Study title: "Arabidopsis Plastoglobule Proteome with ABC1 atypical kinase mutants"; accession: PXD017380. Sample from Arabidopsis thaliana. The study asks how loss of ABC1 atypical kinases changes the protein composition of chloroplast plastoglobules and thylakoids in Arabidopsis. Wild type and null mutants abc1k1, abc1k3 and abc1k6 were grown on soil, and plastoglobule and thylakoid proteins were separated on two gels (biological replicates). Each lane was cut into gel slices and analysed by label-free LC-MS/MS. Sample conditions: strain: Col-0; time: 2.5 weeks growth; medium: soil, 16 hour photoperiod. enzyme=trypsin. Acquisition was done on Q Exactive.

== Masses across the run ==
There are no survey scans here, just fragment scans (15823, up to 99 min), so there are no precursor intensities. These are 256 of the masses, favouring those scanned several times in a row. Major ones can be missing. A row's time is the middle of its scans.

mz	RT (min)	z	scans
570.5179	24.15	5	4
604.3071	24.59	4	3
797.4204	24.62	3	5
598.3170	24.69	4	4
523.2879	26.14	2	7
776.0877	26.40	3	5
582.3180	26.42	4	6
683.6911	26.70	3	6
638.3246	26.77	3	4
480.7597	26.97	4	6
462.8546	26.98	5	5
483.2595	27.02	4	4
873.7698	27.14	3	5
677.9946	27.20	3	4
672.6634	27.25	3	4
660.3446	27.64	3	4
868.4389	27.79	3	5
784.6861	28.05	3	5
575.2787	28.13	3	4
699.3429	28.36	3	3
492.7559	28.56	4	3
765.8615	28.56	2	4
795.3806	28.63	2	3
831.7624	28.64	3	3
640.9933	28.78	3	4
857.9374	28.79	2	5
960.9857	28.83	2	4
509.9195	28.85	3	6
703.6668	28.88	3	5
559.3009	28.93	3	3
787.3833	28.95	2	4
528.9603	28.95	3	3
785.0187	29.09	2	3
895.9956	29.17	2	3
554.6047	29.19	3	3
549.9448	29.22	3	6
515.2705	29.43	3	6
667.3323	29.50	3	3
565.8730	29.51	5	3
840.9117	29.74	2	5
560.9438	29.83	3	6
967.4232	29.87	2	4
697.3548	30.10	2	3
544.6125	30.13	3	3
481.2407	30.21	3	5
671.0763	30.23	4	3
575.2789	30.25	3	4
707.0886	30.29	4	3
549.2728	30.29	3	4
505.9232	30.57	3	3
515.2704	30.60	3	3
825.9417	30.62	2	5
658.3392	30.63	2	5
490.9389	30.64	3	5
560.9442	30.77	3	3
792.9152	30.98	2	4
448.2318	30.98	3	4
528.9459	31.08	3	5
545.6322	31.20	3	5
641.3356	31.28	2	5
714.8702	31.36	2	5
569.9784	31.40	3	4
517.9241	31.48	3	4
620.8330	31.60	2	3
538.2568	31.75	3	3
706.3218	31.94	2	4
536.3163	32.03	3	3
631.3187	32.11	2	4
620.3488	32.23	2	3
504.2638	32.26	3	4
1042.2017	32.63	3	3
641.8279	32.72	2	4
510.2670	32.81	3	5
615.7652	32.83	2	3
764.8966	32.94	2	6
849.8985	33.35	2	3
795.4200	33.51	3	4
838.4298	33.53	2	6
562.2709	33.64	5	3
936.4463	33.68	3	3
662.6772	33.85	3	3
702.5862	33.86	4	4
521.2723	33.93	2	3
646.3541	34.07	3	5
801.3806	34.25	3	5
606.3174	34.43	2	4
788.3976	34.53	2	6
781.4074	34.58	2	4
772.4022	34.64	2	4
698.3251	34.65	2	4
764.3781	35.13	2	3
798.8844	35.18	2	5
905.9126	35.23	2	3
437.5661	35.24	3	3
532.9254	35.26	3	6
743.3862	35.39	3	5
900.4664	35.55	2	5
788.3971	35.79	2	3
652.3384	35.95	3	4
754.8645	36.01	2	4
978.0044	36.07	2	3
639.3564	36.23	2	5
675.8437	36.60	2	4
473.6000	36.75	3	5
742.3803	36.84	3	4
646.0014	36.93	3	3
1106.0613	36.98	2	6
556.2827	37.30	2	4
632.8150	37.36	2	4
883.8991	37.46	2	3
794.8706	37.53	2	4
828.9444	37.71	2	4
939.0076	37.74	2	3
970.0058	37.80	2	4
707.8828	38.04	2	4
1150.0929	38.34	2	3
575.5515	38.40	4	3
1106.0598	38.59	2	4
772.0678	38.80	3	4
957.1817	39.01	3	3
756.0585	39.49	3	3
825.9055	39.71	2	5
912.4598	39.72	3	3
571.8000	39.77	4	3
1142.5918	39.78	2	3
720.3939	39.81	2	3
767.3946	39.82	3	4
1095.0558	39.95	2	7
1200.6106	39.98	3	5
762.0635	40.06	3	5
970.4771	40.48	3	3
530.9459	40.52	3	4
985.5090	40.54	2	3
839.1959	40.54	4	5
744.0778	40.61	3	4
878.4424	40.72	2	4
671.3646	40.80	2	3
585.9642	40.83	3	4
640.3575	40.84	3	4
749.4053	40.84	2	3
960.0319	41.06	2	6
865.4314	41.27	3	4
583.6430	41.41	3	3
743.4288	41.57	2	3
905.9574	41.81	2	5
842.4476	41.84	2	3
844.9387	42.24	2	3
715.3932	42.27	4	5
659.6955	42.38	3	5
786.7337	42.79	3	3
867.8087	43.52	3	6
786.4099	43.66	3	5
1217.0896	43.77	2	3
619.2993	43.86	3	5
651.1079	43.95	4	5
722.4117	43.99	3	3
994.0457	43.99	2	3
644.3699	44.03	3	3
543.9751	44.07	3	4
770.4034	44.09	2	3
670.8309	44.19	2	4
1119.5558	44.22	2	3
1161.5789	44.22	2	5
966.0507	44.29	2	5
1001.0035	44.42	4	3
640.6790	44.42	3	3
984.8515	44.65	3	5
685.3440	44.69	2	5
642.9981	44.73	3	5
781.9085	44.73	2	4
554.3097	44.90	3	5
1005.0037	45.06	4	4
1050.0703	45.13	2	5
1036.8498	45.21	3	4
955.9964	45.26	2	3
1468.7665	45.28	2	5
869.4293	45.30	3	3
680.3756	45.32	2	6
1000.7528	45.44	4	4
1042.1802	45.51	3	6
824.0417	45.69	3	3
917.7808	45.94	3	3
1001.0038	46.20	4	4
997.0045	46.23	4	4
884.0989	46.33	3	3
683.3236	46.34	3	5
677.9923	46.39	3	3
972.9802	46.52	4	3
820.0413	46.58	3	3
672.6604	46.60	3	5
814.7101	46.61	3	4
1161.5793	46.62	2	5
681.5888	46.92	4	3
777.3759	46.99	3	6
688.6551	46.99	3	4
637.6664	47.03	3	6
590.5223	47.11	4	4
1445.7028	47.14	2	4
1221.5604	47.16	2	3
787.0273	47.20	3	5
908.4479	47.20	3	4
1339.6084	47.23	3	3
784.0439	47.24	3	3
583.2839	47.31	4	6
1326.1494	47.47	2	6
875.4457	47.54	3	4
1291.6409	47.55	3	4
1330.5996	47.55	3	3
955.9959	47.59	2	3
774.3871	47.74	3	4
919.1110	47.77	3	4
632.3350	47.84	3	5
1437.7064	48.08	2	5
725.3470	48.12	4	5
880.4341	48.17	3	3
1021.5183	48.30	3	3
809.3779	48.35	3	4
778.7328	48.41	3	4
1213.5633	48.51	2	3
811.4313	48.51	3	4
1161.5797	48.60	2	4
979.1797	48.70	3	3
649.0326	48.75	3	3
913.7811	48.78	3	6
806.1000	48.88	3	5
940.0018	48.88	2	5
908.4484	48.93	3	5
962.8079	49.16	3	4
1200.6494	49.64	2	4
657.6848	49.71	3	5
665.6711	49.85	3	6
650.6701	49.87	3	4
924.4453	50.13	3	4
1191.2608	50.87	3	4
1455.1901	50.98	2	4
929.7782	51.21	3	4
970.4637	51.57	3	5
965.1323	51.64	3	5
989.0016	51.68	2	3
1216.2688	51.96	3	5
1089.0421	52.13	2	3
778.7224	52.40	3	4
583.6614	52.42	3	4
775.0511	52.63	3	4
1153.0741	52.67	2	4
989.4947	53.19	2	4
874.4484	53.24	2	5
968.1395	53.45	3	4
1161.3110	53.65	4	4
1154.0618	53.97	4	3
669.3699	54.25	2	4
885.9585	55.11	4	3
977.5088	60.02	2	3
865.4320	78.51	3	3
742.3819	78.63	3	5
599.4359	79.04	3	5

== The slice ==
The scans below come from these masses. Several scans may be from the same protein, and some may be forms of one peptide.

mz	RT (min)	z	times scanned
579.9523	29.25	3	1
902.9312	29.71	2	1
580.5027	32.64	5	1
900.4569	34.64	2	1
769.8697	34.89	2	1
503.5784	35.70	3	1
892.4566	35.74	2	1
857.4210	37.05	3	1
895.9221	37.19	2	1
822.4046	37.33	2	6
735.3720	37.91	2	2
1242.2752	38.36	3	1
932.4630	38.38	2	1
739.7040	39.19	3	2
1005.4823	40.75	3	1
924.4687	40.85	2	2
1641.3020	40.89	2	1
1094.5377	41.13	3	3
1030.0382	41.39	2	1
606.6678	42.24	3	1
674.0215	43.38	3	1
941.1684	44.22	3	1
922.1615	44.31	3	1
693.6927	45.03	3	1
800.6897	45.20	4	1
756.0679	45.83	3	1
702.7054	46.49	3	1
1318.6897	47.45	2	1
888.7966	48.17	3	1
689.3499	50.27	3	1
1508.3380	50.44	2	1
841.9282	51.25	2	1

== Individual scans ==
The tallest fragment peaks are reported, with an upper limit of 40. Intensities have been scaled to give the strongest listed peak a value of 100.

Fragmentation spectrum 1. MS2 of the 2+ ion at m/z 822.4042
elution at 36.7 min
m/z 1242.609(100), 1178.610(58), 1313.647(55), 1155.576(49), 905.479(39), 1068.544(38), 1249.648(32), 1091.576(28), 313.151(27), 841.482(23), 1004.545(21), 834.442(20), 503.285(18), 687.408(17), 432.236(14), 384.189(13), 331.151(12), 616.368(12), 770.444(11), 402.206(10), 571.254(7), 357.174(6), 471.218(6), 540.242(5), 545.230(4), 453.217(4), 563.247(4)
Proposed peptide: SATAASSYAM(+15.99)ALADVAK
Confidence: 0.99
Close rivals: n/a
Fragment annotation:
313.15: b4-H2O
384.19: b5-H2O
471.22: b6-H2O
503.29: y5
616.37: y6
687.41: y7
770.44: y8-CH4SO
834.44: y8
841.48: y9-CH4SO
905.48: y9
1004.55: y10-CH4SO
1068.54: y10
1091.58: y11-CH4SO
1155.58: y11
1178.61: y12-CH4SO
1242.61: y12
1249.65: y13-CH4SO
1313.65: y13

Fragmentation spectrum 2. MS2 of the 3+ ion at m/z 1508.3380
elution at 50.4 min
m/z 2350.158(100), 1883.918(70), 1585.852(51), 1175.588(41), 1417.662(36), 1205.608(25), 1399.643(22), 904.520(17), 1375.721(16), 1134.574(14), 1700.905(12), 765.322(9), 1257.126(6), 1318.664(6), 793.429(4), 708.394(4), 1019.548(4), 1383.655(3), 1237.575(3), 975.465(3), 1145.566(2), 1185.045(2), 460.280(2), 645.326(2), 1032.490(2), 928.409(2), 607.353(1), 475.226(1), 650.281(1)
Proposed peptide: none found

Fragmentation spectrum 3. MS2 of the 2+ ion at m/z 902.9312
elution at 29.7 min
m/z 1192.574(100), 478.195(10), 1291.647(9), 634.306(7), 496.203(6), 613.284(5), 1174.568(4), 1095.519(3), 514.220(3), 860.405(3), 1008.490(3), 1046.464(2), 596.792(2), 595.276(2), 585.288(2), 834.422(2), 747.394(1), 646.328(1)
Proposed peptide: EPASEVPSSSSISVDADK
Confidence: 0.90
Close rivals: n/a
Fragment annotation:
496.20: b5-H2O
514.22: b5
585.29: a6
595.28: b6-H2O
596.79: y12++
613.28: b6
634.31: y6
646.33: y13++
747.39: y7
834.42: y8
1008.49: y10
1095.52: y11
1174.57: y12-H2O
1192.57: y12
1291.65: y13

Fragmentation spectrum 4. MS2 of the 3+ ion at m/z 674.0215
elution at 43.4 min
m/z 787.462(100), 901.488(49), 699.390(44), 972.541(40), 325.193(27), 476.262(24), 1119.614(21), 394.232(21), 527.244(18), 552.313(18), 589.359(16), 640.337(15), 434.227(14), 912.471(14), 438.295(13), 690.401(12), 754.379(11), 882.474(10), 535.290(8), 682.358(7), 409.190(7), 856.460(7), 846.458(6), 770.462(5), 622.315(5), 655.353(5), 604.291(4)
Proposed peptide: SDPQVLNFFANPTITVEK
Confidence: 0.99
Close rivals: n/a
Fragment annotation:
394.23: y7++
409.19: int NFF
527.24: b5
552.31: int PQVLN
589.36: y5
622.32: b6-H2O
640.34: b6
682.36: y12-NH3++
690.40: y6
699.39: int PQVLNF
754.38: b7
787.46: y7
901.49: y8
972.54: y9
1119.61: y10

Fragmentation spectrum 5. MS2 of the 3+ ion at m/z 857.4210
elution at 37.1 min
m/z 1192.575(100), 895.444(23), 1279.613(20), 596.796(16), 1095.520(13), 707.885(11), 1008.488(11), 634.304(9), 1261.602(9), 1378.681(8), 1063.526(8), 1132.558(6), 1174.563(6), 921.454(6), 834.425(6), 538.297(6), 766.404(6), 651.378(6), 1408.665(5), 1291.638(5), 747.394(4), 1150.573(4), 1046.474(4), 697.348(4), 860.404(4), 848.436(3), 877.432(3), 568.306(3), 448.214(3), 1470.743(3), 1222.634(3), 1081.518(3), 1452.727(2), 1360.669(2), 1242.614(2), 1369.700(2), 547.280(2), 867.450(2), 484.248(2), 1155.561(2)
Relative to scan 3, this peptide measures about 765.39 Da heavier. Shared peaks include that scan's y6, y7, y8, y10, y11, y12, y12++ and y13. Moved by the same mass: that scan's b5 to 1279.61 (b12 here), b6 to 1378.68 (b13 here).
Proposed peptide: PTPEILDEPASEVPSSSSISVDADK
Confidence: 0.99
Close rivals: n/a
Fragment annotation:
448.21: y4
538.30: b5
547.28: y5
596.80: y12++
634.30: y6
651.38: b6
697.35: int PEILDE
747.39: y7
766.40: b7
834.43: y8
867.45: a8
877.43: b8-H2O
895.44: b8
921.45: y9
1008.49: y10
1063.53: b10
1095.52: y11
1132.56: b11-H2O
1150.57: b11
1174.56: y12-H2O
1192.58: y12
1261.60: b12-H2O
1279.61: b12
1291.64: y13
1360.67: b13-H2O
1378.68: b13

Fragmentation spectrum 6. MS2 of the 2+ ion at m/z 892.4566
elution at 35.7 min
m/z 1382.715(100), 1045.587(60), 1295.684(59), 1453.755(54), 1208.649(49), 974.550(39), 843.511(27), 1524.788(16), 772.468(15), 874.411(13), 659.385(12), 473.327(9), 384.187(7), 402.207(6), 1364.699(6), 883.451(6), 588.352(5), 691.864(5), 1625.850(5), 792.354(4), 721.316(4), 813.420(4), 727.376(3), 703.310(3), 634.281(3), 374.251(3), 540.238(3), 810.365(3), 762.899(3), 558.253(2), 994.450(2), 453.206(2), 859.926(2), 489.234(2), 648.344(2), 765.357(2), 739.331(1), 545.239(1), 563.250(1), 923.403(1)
Compared with scan 1, the neutral mass is about 140.10 Da heavier. Moved by the same mass: that scan's y8 to 974.55 (y9 here), y9 to 1045.59 (y10 here), y10 to 1208.65 (y11 here), y11 to 1295.68 (y12 here), y12 to 1382.72 (y13 here).
Proposed peptide: SATAASSYAMALADVAKR
Confidence: 0.99
Close rivals: n/a
Fragment annotation:
374.25: y3
384.19: b5-H2O
473.33: y4
489.23: b6
558.25: b7-H2O
588.35: y5
648.34: y12++
659.39: y6
691.86: y13++
721.32: b8-H2O
727.38: y14++
739.33: b8
762.90: y15++
772.47: y7
792.35: b9-H2O
810.37: b9
813.42: y16++
843.51: y8
883.45: precursor-H2O++
923.40: b10-H2O
974.55: y9
1045.59: y10
1208.65: y11
1295.68: y12
1364.70: y13-H2O
1382.72: y13
1453.76: y14
1524.79: y15
1625.85: y16

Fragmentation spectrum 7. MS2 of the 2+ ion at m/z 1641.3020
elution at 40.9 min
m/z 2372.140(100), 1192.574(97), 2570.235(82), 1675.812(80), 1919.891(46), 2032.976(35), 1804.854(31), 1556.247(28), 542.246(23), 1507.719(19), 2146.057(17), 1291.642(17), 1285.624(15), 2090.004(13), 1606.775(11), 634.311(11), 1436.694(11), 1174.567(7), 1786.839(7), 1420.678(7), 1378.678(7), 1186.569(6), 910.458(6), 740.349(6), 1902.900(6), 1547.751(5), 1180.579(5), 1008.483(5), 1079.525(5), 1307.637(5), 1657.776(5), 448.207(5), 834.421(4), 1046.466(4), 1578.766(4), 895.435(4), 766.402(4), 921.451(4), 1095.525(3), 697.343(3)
Against scan 5, the neutral mass is about 711.35 Da heavier. Recurring here: that scan's y4, y6, y8, y9, y10, y11, y12 and y13. Shifted by that mass: scan 5's b8 to 1606.78 (b15 here), b13 to 2090.00 (b20 here).
Proposed peptide: AVPDTLDPTPEILDEPASEVPSSSSISVDADK
Confidence: 0.99
Close rivals: n/a
Fragment annotation:
448.21: y4
542.25: int PDTLD
634.31: y6
697.34: int PEILDE
834.42: y8
910.46: b9
921.45: y9
1008.48: y10
1095.53: y11
1174.57: y12-H2O
1186.57: y23++
1192.57: y12
1285.62: y25++
1291.64: y13
1420.68: y14
1507.72: y15
1547.75: y30-NH3++
1556.25: y30++
1578.77: y16
1606.78: b15
1657.78: y17-H2O
1675.81: y17
1786.84: y18-H2O
1804.85: y18
1919.89: y19
2032.98: y20
2090.00: b20
2146.06: y21
2372.14: y23
2570.24: y25

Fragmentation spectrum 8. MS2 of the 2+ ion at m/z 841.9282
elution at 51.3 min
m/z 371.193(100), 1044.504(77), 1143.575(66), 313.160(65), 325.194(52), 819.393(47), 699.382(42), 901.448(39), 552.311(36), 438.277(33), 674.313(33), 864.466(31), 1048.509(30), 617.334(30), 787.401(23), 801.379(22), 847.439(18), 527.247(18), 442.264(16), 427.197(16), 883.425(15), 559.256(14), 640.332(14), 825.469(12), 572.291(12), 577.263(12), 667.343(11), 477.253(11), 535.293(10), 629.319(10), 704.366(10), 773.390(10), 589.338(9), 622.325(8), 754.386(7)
Proposed peptide: LEQVFSDPQVLNFF
Confidence: 0.99
Close rivals: n/a
Fragment annotation:
313.16: y2
371.19: b3
427.20: y3
589.34: a5
617.33: b5
622.33: y5-NH3
699.38: int PQVLNF
704.37: b6
801.38: b7-H2O
819.39: b7
847.44: y7-NH3
864.47: y7
1044.50: b9
1048.51: y9-H2O
1143.58: b10

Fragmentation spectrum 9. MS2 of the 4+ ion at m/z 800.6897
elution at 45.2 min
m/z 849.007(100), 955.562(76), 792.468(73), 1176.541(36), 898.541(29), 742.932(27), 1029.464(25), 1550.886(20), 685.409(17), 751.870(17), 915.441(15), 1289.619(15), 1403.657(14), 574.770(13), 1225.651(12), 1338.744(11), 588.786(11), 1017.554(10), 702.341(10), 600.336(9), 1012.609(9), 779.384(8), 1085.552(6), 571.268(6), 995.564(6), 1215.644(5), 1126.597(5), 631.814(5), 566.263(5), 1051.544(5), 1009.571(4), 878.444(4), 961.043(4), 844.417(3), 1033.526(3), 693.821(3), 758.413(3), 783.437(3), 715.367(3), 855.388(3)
Proposed peptide: SSSLQSHTSNFLNVLVDANRINIVTEIVK with an M+1 precursor
Confidence: 0.90
Close rivals: n/a
Fragment annotation:
685.41: y12++
693.82: b13-NH3++
702.34: b13++
742.93: y13++
751.87: b14++
792.47: y14++
849.01: y15++
898.54: y16++
915.44: b17++
955.56: y17++
1029.46: b10
1176.54: b11
1289.62: b12
1403.66: b13

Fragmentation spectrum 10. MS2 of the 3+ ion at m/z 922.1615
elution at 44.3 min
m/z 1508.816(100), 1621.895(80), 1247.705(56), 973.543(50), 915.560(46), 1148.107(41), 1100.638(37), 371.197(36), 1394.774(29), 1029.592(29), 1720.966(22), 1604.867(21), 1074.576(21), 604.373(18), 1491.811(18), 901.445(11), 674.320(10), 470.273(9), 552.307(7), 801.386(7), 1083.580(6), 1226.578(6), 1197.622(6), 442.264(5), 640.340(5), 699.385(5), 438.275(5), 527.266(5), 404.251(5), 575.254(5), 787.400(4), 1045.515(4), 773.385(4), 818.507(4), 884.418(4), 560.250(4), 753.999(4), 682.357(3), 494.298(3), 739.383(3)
Compared with scan 8, this peptide measures about 1081.62 Da heavier. Shared peaks include that scan's b3. Moved by the same mass: scan 8's y2 to 1394.77 (y12 here), y3 to 1508.82 (y13 here).
Proposed peptide: LEQVFSDPQVLNFFANPTITVEKK
Confidence: 0.99
Close rivals: n/a
Fragment annotation:
371.20: b3
404.25: y3
438.28: int PQVL
604.37: y5
699.39: int PQVLNF
801.39: b7-H2O
818.51: y7
915.56: y8
973.54: y17++
1029.59: y9
1074.58: y19++
1100.64: y10
1148.11: y20++
1197.62: y21++
1247.71: y11
1394.77: y12
1491.81: y13-NH3
1508.82: y13
1604.87: y14-NH3
1621.90: y14
1720.97: y15

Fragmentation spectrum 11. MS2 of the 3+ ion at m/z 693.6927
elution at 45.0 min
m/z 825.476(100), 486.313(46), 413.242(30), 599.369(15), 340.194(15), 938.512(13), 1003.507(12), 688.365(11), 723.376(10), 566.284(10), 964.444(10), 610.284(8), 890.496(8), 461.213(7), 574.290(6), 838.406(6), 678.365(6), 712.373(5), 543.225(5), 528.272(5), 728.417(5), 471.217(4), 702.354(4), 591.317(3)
Proposed peptide: YFIGELDESSLPEIPELK
Confidence: 0.90
Close rivals: n/a
Fragment annotation:
413.24: y7++
566.28: int PEIPE
599.37: y5
610.28: b5
723.38: b6
728.42: y6
825.48: y7
838.41: b7

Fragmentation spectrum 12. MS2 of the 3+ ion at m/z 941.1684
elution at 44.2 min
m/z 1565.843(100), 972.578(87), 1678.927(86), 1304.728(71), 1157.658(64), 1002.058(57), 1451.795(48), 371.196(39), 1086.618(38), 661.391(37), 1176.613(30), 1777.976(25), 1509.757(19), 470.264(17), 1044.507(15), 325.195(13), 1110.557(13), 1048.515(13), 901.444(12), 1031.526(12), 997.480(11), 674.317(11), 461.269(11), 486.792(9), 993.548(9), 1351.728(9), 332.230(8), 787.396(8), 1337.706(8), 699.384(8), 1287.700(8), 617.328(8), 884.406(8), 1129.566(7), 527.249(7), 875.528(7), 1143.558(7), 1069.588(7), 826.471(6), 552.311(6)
Against scan 10, the neutral mass is about 57.02 Da heavier. The peaks in common include scan 10's b3. Shifted by that mass: that scan's y3 to 461.27, y5 to 661.39, y7 to 875.53, y8 to 972.58, y9 to 1086.62.
Proposed peptide: LEQVFSDPQVLNFFANPTITVEK(+57.02)K
Confidence: 0.65
Close rivals: LEQVFSDPQVLNFFANPTITVEKK(+57.02) - 0.05; anything else - 0.30
Localization is not certain.
Fragment annotation (top candidate):
332.23: y2
371.20: b3
461.27: y3
470.26: b4
486.79: y8++
617.33: b5
661.39: y5
699.38: int PQVLNF
875.53: y7
972.58: y8
993.55: y17-NH3++
1002.06: y17++
1044.51: b9
1069.59: y9-NH3
1086.62: y9
1157.66: y10
1176.61: y20++
1287.70: y11-NH3
1304.73: y11
1451.80: y12
1565.84: y13
1678.93: y14
1777.98: y15

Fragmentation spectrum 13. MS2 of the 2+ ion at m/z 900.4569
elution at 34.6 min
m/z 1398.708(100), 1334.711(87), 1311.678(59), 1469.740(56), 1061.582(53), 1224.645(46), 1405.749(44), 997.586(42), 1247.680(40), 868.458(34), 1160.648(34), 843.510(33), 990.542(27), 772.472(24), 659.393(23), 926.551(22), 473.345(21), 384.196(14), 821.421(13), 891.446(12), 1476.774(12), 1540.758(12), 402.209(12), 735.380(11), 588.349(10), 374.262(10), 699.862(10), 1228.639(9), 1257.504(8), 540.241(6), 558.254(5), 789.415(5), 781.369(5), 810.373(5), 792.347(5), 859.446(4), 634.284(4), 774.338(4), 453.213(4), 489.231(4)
Relative to scan 6, the neutral mass is about 16.00 Da heavier. The peaks in common include that scan's b6, b9, y5, y6, y7 and y8. Shifted by that mass: scan 6's y9 to 990.54, y10 to 1061.58, y11 to 1224.65, y12 to 1311.68, y13 to 1398.71.
Proposed peptide: SATAASSYAM(+15.99)ALADVAKR
Confidence: 0.99
Close rivals: n/a
Fragment annotation:
489.23: b6
558.25: b7-H2O
588.35: y5
659.39: y6
699.86: y13++
735.38: y14++
772.47: y7
789.42: y16-CH4SO++
792.35: b9-H2O
810.37: b9
821.42: y16++
843.51: y8
868.46: precursor-CH4SO++
891.45: precursor-H2O++
926.55: y9-CH4SO
990.54: y9
997.59: y10-CH4SO
1061.58: y10
1160.65: y11-CH4SO
1224.65: y11
1247.68: y12-CH4SO
1311.68: y12
1334.71: y13-CH4SO
1398.71: y13
1405.75: y14-CH4SO
1469.74: y14

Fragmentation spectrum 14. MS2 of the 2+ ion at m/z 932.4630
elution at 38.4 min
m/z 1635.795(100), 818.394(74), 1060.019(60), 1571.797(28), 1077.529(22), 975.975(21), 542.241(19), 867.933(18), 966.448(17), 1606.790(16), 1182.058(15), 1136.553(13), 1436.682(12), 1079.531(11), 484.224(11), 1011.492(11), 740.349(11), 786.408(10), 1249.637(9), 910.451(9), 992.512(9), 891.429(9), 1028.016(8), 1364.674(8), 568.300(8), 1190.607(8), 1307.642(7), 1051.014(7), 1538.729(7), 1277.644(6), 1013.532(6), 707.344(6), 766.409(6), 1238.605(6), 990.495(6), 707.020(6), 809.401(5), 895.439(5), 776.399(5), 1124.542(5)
Proposed peptide: EVPSSSSISVDADKM(+15.99)APK
Confidence: 0.85
Close rivals: anything else - 0.15
Fragment annotation:
776.40: y7
809.40: y16-H2O++
818.39: y16++
867.93: y17++
891.43: y8
990.50: y9
1013.53: y10-CH4SO
1077.53: y10
1190.61: y11
1277.64: y12
1364.67: y13
1538.73: y15
1571.80: y16-CH4SO
1635.80: y16

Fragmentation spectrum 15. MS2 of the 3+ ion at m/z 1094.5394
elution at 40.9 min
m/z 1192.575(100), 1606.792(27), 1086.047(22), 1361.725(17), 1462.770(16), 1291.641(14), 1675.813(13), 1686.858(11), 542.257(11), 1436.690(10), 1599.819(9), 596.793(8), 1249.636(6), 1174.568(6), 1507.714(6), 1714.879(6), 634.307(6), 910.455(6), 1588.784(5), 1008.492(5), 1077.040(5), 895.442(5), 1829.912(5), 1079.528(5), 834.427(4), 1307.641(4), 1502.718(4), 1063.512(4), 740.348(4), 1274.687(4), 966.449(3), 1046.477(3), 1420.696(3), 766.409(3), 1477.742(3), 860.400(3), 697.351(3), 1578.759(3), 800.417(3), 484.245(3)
The same neutral mass as scan 7, in a different charge state and at about the same time. Recurring here: that scan's y8, y10, y12, y13, y14, y15, y16 and y17.
Proposed peptide: AVPDTLDPTPEILDEPASEVPSSSSISVDADK
Confidence: 0.90
Close rivals: n/a
Fragment annotation:
484.25: b5
596.79: y12++
634.31: y6
834.43: y8
910.46: b9
1008.49: y10
1174.57: y12-H2O
1192.58: y12
1249.64: b12
1291.64: y13
1420.70: y14
1477.74: b14
1507.71: y15
1578.76: y16
1588.78: b15-H2O
1606.79: b15
1675.81: y17

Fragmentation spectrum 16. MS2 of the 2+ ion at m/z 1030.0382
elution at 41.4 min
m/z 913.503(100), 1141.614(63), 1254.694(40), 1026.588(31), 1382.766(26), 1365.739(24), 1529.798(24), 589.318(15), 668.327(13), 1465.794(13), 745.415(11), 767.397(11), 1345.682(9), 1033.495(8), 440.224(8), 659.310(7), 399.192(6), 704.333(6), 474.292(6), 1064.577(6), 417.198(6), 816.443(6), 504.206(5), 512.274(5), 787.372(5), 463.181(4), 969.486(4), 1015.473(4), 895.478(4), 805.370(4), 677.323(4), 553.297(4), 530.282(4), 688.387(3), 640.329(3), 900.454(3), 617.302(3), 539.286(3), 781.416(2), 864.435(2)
Proposed peptide: TIDSLM(+15.99)QLDLPAGVDVEVK
Confidence: 0.99
Close rivals: n/a
Fragment annotation:
399.19: b4-H2O
417.20: b4
474.29: y4
512.27: b5-H2O
530.28: b5
539.29: int PAGVDV
589.32: y5
659.31: b6-H2O
677.32: b6
688.39: y6
745.42: y7
787.37: b7-H2O
805.37: b7
816.44: y8
895.48: y9-H2O
900.45: b8-H2O
913.50: y9
969.49: b9-CH4SO
1015.47: b9-H2O
1026.59: y10
1033.50: b9
1141.61: y11
1254.69: y12
1365.74: y13-NH3
1382.77: y13
1465.79: y14-CH4SO
1529.80: y14

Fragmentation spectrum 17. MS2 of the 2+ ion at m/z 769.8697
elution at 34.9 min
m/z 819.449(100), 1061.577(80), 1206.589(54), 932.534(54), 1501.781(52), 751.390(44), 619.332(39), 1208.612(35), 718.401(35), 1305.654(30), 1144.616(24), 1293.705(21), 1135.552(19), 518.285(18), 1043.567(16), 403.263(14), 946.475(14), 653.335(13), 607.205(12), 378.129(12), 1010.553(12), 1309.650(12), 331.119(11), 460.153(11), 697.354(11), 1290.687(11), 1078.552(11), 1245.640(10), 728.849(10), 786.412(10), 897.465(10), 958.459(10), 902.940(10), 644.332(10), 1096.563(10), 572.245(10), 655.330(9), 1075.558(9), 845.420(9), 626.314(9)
Proposed peptide: not identified

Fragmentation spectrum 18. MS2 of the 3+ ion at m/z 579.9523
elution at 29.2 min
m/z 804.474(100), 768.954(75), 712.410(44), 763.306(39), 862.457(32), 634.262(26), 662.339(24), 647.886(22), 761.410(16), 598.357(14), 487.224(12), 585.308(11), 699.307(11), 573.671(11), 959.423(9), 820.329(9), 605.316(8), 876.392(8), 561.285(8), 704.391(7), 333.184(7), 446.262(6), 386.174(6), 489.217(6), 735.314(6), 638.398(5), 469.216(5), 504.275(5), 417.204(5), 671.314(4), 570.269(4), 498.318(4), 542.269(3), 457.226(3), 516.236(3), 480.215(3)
Proposed peptide: RNDTM(+15.99)ELTVTDIE(+57.02)K
Confidence: 0.40
Close rivals: RNDTM(+15.99)ELTVTDIEK(+57.02) - 0.30; anything else - 0.30
Localization is not certain.
Fragment annotation (top candidate):
386.17: b3
446.26: y3
469.22: b4-H2O
480.22: b8-H2O++
487.22: b4
489.22: b8++
561.29: y4
634.26: b5
662.34: y5
699.31: b6-CH4SO
735.31: a6
761.41: y6
763.31: b6
862.46: y7
876.39: b7
959.42: b8-H2O

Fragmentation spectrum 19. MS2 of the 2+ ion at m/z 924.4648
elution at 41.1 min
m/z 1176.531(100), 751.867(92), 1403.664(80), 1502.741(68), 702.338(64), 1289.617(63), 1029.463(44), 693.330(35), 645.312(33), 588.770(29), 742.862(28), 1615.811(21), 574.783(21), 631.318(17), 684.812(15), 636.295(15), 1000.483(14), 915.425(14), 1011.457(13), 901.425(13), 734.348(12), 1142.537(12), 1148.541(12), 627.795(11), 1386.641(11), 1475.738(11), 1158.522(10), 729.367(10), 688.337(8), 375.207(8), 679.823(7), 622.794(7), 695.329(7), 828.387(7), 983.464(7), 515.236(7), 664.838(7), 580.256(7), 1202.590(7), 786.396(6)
Proposed peptide: SSSLQSHTSNFLNVLVD
Confidence: 0.99
Close rivals: n/a
Fragment annotation:
375.21: int NFL
515.24: b10++
580.26: b11-NH3++
588.77: b11++
645.31: b12++
693.33: b13-H2O++
702.34: b13++
742.86: b14-H2O++
751.87: b14++
828.39: b8
915.43: b9
1011.46: b10-H2O
1029.46: b10
1148.54: a11
1158.52: b11-H2O
1176.53: b11
1289.62: b12
1386.64: b13-NH3
1403.66: b13
1502.74: b14
1615.81: b15

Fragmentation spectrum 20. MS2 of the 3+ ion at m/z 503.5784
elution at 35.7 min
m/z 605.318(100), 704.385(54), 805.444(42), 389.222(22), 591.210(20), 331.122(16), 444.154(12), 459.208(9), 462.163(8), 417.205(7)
Proposed peptide: NDTMELTVTDIEK
Confidence: 0.99
Close rivals: n/a
Fragment annotation:
331.12: b3
444.15: b4-H2O
459.21: int TDIE
462.16: b4
591.21: b5
605.32: y5
704.39: y6
805.44: y7

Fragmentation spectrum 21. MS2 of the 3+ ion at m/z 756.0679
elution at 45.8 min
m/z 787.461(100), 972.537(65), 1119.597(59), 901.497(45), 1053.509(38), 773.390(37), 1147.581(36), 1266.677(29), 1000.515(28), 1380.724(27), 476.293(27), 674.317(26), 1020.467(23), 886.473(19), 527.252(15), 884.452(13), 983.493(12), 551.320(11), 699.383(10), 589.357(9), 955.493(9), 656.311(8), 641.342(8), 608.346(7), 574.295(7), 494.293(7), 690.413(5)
Relative to scan 4, this peptide measures about 246.14 Da heavier. The peaks in common include scan 4's y5, y6, y7, y8, y9 and y10. Shifted by that mass: that scan's b5 to 773.39 (b7 here), b6 to 886.47 (b8 here), b7 to 1000.52 (b9 here).
Proposed peptide: VFSDPQVLNFFANPTITVEK
Confidence: 0.99
Close rivals: n/a
Fragment annotation:
589.36: y5
656.31: b6-H2O
674.32: b6
690.41: y6
699.38: int PQVLNF
773.39: b7
787.46: y7
886.47: b8
901.50: y8
972.54: y9
983.49: b9-NH3
1000.52: b9
1119.60: y10
1147.58: b10
1266.68: y11
1380.72: y12

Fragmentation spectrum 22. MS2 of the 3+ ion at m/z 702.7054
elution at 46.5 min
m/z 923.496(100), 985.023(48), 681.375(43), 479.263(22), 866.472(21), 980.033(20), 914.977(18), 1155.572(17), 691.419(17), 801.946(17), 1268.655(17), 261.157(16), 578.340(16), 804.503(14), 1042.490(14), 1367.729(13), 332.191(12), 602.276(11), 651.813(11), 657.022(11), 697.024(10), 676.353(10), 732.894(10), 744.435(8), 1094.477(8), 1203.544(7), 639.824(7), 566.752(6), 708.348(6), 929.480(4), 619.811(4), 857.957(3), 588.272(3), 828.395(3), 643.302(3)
Proposed peptide: M(+15.99)LNEDELRDAVLLVFANK
Confidence: 0.99
Close rivals: n/a
Fragment annotation:
261.16: y2
332.19: y3
479.26: y4
566.75: b9++
578.34: y5
602.28: b10++
643.30: b11-NH3++
651.81: b11++
681.38: precursor-CH4SO+++
691.42: y6
697.02: precursor-NH3+++
708.35: b12++
744.44: y13++
801.95: y14++
804.50: y7
857.96: y15-NH3++
866.47: y15++
914.98: b16-NH3++
923.50: y16++
980.03: y17++
1203.54: b10

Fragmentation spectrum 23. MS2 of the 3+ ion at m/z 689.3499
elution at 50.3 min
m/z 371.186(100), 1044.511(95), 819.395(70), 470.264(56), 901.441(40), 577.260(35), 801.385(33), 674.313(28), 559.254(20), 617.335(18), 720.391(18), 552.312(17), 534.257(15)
Against scan 8, the neutral mass is about 383.19 Da heavier. Shared peaks include that scan's b5, b7 and b9.
Proposed peptide: LEQVFSDPQVLNFFANPT
Confidence: 0.90
Close rivals: n/a
Fragment annotation:
470.26: b4
617.34: b5
801.39: b7-H2O
819.40: b7
1044.51: b9

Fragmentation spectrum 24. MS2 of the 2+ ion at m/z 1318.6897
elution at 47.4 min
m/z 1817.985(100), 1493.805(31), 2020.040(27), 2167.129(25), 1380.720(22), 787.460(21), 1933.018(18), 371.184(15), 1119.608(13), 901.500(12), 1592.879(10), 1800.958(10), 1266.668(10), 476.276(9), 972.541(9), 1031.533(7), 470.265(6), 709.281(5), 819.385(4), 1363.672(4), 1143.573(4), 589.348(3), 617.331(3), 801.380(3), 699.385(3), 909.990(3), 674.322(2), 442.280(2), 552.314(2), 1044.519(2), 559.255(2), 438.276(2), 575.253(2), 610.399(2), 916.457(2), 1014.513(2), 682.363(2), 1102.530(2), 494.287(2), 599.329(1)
Against scan 10, the neutral mass is about 128.10 Da lighter. Shifted by that mass: that scan's y5 to 476.28 (y4 here), y8 to 787.46 (y7 here), y9 to 901.50 (y8 here), y10 to 972.54 (y9 here), y11 to 1119.61 (y10 here).
Proposed peptide: LEQVFSDPQVLNFFANPTITVEK
Confidence: 0.99
Close rivals: n/a
Fragment annotation:
438.28: int PQVL
470.27: b4
476.28: y4
552.31: int PQVLN
589.35: y5
599.33: b5-H2O
617.33: b5
699.39: int PQVLNF
787.46: y7
801.38: b7-H2O
819.39: b7
901.50: y8
916.46: b8
972.54: y9
1044.52: b9
1119.61: y10
1143.57: b10
1266.67: y11
1363.67: y12-NH3
1380.72: y12
1493.81: y13
1592.88: y14
1800.96: y16-NH3
1817.99: y16
1933.02: y17
2020.04: y18
2167.13: y19

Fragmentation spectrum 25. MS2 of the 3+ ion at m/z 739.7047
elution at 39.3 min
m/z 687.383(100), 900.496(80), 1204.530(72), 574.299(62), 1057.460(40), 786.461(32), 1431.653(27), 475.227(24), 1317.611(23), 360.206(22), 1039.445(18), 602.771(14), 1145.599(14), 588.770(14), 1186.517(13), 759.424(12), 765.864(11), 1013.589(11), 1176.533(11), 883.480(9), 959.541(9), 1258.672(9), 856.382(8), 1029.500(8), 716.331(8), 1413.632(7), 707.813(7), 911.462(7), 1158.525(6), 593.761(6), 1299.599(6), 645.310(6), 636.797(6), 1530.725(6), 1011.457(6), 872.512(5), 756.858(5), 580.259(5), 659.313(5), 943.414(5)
Proposed peptide: SSSLQS(+27.99)HTSNFLNVLVDANR
Confidence: 0.20
Close rivals: SS(+27.99)SLQSHTSNFLNVLVDANR - 0.20; SSS(+27.99)LQSHTSNFLNVLVDANR - 0.20; S(+27.99)SSLQSHTSNFLNVLVDANR - 0.20; anything else - 0.20
Localization is not certain.
Fragment annotation (top candidate):
360.21: y3
475.23: y4
574.30: y5
593.76: b11-H2O++
602.77: b11++
659.31: b12++
687.38: y6
707.81: b13-NH3++
716.33: b13++
756.86: b14-H2O++
765.86: b14++
786.46: y7
856.38: b8
883.48: y8-NH3
900.50: y8
943.41: b9
1013.59: y9
1039.45: b10-H2O
1057.46: b10
1176.53: a11
1186.52: b11-H2O
1204.53: b11
1299.60: b12-H2O
1317.61: b12
1413.63: b13-H2O
1431.65: b13
1530.73: b14

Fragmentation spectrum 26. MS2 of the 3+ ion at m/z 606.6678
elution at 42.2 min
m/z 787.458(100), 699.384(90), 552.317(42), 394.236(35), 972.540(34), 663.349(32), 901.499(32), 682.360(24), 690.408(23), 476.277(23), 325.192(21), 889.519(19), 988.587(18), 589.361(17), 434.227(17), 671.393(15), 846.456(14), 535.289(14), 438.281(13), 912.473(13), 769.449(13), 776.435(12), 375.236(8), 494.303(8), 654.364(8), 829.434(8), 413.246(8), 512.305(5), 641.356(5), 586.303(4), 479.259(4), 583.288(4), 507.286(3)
Compared with scan 4, the neutral mass is about 202.06 Da lighter. Recurring here: that scan's y5, y6, y7, y7++, y8 and y9. Moved by the same mass: scan 4's b5 to 325.19 (b3 here), b6 to 438.28 (b4 here), b7 to 552.32 (b5 here).
Proposed peptide: PQVLNFFANPTITVEK
Confidence: 0.99
Close rivals: n/a
Fragment annotation:
325.19: b3
394.24: y7++
438.28: b4
476.28: y4
535.29: b5-NH3
552.32: b5
589.36: y5
641.36: int PTITVE
671.39: a6
682.36: b6-NH3
690.41: y6
699.38: b6
769.45: y7-H2O
787.46: y7
829.43: b7-NH3
846.46: b7
901.50: y8
972.54: y9

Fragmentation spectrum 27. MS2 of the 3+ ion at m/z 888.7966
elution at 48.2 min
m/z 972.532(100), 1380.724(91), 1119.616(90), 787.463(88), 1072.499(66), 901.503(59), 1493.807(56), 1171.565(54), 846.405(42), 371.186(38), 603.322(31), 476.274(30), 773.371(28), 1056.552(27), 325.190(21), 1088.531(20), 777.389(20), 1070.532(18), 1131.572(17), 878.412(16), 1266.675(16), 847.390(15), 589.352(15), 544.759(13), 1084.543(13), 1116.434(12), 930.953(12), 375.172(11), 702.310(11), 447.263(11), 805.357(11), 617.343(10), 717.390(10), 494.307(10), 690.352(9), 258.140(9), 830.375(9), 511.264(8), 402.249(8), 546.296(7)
Compared with scan 24, this peptide measures about 28.00 Da heavier. Recurring here: scan 24's y5, y7, y8, y9, y10, y11, y12 and y13. Shifted by that mass: that scan's b7 to 847.39, b9 to 1072.50, b10 to 1171.57.
Proposed peptide: LEQVFS(+27.99)DPQVLNFFANPTITVEK
Confidence: 0.80
Close rivals: anything else - 0.20
Fragment annotation:
325.19: int PQV
476.27: y4
589.35: y5
787.46: y7
847.39: b7
901.50: y8
972.53: y9
1072.50: b9
1119.62: y10
1171.57: b10
1266.68: y11
1380.72: y12
1493.81: y13

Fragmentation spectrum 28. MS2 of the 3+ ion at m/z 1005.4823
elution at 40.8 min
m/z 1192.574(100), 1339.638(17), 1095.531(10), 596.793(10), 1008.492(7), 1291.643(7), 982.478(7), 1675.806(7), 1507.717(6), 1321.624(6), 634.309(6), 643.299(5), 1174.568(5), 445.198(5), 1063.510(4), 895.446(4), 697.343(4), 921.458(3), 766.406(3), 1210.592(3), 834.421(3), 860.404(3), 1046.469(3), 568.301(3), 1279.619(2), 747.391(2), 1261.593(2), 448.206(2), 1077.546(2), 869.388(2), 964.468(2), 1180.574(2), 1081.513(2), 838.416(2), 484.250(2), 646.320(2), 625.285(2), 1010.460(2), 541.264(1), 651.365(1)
Compared with scan 7, this peptide measures about 267.16 Da lighter. The peaks in common include that scan's y6, y8, y9, y10, y11, y12, y13 and y17. Moved by the same mass: that scan's b9 to 643.30 (b6 here), b15 to 1339.64 (b12 here).
Proposed peptide: DTLDPTPEILDEPASEVPSSSSISVDADK
Confidence: 0.99
Close rivals: n/a
Fragment annotation:
445.20: b4
448.21: y4
568.30: int PEILD
596.79: y12++
625.29: b6-H2O
634.31: y6
643.30: b6
646.32: y13++
697.34: int PEILDE
747.39: y7
834.42: y8
838.42: y17++
869.39: b8
921.46: y9
964.47: b9-H2O
982.48: b9
1008.49: y10
1077.55: b10-H2O
1095.53: y11
1174.57: y12-H2O
1192.57: y12
1210.59: b11
1291.64: y13
1321.62: b12-H2O
1339.64: b12
1507.72: b14
1675.81: y17

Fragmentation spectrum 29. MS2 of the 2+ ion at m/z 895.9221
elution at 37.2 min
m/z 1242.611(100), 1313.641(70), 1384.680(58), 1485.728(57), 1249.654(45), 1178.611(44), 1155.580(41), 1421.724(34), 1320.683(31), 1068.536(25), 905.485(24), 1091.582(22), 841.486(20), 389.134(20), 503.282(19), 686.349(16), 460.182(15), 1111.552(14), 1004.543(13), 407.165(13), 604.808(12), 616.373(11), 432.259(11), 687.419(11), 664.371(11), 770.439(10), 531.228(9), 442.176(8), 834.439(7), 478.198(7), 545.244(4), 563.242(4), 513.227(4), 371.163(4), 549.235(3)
Compared with scan 1, the neutral mass is about 147.04 Da heavier. Shared peaks include that scan's y5, y6, y8, y9, y10, y11, y12 and y13.
Proposed peptide: M(+15.99)SATAASSYAM(+15.99)ALADVAK
Confidence: 0.99
Close rivals: n/a
Fragment annotation:
407.17: b4
460.18: b5-H2O
478.20: b5
503.28: y5
531.23: b6-H2O
549.24: b6
616.37: y6
770.44: y8-CH4SO
834.44: y8
905.49: y9
1004.54: y10-CH4SO
1068.54: y10
1091.58: y11-CH4SO
1155.58: y11
1178.61: y12-CH4SO
1242.61: y12
1313.64: y13
1320.68: y14-CH4SO
1384.68: y14
1421.72: y15-CH4SO
1485.73: y15

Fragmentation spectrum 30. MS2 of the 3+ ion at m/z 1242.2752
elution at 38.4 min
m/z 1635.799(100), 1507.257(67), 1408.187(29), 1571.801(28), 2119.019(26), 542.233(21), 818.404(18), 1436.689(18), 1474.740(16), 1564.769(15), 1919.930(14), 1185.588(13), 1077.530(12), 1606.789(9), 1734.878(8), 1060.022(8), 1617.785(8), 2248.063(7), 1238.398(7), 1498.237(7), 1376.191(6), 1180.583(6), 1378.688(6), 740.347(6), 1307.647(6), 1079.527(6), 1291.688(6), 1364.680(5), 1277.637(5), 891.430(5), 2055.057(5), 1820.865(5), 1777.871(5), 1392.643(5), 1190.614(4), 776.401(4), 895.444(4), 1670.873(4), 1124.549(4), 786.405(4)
Against scan 14, this peptide measures about 1860.89 Da heavier. Shared peaks include that scan's y7, y8, y10, y11, y12, y13, y16 and y16++.
Proposed peptide: AVPDTLDPTPEILDEPASEVPSSSSISVDADKM(+15.99)APK
Confidence: 0.85
Close rivals: AVPDTLDPTPEILDEPASEVPSSSSISVDADKMAP(+15.99)K - 0.05
Localization is not certain.
Fragment annotation (top candidate):
776.40: y7
786.41: y16-CH4SO++
818.40: y16++
891.43: y8
1060.02: y21++
1077.53: y10
1124.55: y22++
1190.61: y11
1277.64: y12
1364.68: y13
1376.19: y27-CH4SO++
1408.19: y27++
1474.74: y15-CH4SO
1498.24: y29-H2O++
1507.26: y29++
1564.77: y30++
1571.80: y16-CH4SO
1606.79: b15
1617.79: y16-H2O
1635.80: y16
1670.87: y17-CH4SO
1734.88: y17
1777.87: y34++
2119.02: y21
2248.06: y22

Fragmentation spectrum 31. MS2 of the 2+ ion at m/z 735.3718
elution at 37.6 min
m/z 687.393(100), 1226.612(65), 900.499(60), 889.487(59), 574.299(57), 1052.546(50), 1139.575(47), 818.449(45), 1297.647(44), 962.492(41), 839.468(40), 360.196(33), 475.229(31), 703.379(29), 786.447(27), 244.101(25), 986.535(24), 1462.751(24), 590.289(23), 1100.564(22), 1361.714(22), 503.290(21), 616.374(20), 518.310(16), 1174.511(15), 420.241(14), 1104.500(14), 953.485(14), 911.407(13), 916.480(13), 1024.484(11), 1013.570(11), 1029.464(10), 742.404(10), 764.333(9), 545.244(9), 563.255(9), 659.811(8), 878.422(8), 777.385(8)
Relative to scan 1, this peptide measures about 174.06 Da lighter. Shared peaks include that scan's y5, y6 and y7. Shifted by that mass: that scan's y13 to 1139.58 (y11 here).
Proposed peptide: TAASSYAMALADVAK
Confidence: 0.99
Close rivals: n/a
Fragment annotation:
503.29: y5
563.26: b6-H2O
616.37: y6
687.39: y7
818.45: y8
889.49: y9
1052.55: y10
1139.58: y11
1226.61: y12
1297.65: y13

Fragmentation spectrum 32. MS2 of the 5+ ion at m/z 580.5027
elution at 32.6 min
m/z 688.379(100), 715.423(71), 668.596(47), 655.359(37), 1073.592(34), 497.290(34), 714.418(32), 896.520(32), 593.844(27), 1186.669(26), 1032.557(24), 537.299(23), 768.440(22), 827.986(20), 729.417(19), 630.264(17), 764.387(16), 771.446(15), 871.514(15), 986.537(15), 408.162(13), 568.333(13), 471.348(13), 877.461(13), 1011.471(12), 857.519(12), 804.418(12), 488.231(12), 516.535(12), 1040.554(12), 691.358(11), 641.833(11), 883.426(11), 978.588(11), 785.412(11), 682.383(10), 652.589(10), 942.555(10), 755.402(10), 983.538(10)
Proposed peptide: INPYM(+15.99)SNPC(+71.04)HIELILSEKEEPVKK
Confidence: 0.70
Close rivals: INPYMSNP(+15.99)C(+71.04)HIELILSEKEEPVKK - 0.05; INP(+15.99)YMSNPC(+71.04)HIELILSEKEEPVKK - 0.05; anything else - 0.20
Localization is not certain.
Fragment annotation (top candidate):
408.16: int PYM(+15.99)
537.30: y9++
593.84: y10++
688.38: y17+++
729.42: y6
755.40: y19+++
771.45: y13++
804.42: y20+++
827.99: y14++
857.52: y7
896.52: y15++
983.54: y16++
986.54: y8
1073.59: y9
1186.67: y10

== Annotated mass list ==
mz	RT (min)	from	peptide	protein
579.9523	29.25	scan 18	RNDTM(+15.99)ELTVTDIE(+57.02)K (only a guess)	ATPD, if the peptide is right
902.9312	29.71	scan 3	EPASEVPSSSSISVDADK	RPS10
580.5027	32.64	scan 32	INPYM(+15.99)SNPC(+71.04)HIELILSEKEEPVKK (site uncertain)	RPL17A (or a close relative)
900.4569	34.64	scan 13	SATAASSYAM(+15.99)ALADVAKR	ATPD
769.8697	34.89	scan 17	unknown	-
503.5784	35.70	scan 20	NDTMELTVTDIEK	ATPD
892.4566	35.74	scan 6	SATAASSYAMALADVAKR	ATPD
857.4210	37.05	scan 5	PTPEILDEPASEVPSSSSISVDADK	RPS10
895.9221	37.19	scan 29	M(+15.99)SATAASSYAM(+15.99)ALADVAK	ATPD
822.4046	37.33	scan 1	SATAASSYAM(+15.99)ALADVAK	ATPD
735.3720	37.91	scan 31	TAASSYAMALADVAK	ATPD
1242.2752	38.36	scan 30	AVPDTLDPTPEILDEPASEVPSSSSISVDADKM(+15.99)APK (site uncertain)	RPS10
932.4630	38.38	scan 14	EVPSSSSISVDADKM(+15.99)APK	RPS10
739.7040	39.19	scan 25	SSSLQS(+27.99)HTSNFLNVLVDANR (only a guess)	ATPD, if the peptide is right
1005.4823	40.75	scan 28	DTLDPTPEILDEPASEVPSSSSISVDADK	RPS10
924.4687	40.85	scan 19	SSSLQSHTSNFLNVLVD	ATPD
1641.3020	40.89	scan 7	AVPDTLDPTPEILDEPASEVPSSSSISVDADK	RPS10
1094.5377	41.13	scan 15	AVPDTLDPTPEILDEPASEVPSSSSISVDADK	RPS10
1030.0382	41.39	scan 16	TIDSLM(+15.99)QLDLPAGVDVEVK	RPS10
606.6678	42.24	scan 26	PQVLNFFANPTITVEK	ATPD
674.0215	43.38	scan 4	SDPQVLNFFANPTITVEK	ATPD
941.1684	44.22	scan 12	LEQVFSDPQVLNFFANPTITVEK(+57.02)K (uncertain)	ATPD, if the peptide is right
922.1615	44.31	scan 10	LEQVFSDPQVLNFFANPTITVEKK	ATPD
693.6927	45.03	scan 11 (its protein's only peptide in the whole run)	YFIGELDESSLPEIPELK	CB5-A (rests on one peptide)
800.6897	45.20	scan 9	SSSLQSHTSNFLNVLVDANRINIVTEIVK with an M+1 precursor	ATPD
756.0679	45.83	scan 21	VFSDPQVLNFFANPTITVEK	ATPD
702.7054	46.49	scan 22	M(+15.99)LNEDELRDAVLLVFANK	ARF1 (or a close relative)
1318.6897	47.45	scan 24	LEQVFSDPQVLNFFANPTITVEK	ATPD
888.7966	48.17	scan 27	LEQVFS(+27.99)DPQVLNFFANPTITVEK (uncertain)	ATPD, if the peptide is right
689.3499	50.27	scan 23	LEQVFSDPQVLNFFANPT	ATPD
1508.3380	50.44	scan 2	unknown	-
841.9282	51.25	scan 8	LEQVFSDPQVLNFF	ATPD

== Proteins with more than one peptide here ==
- Scans 1, 4, 6, 8, 9, 10, 13, 19, 20, 21, 23, 24, 26, 29 and 31: 14 peptides of ATP synthase subunit delta, chloroplastic (ATPD, Q9SSS9). These scans cover residues 47-102 and 112-140 of its 234 residues. Scans 12, 18, 25 and 27 may belong here too.
- Scans 3, 5, 7, 14, 15, 16, 28 and 30: 7 peptides of Small ribosomal subunit protein uS10c (RPS10, Q9LK61). These scans cover residues 57-92 and 172-190 of its 191 residues.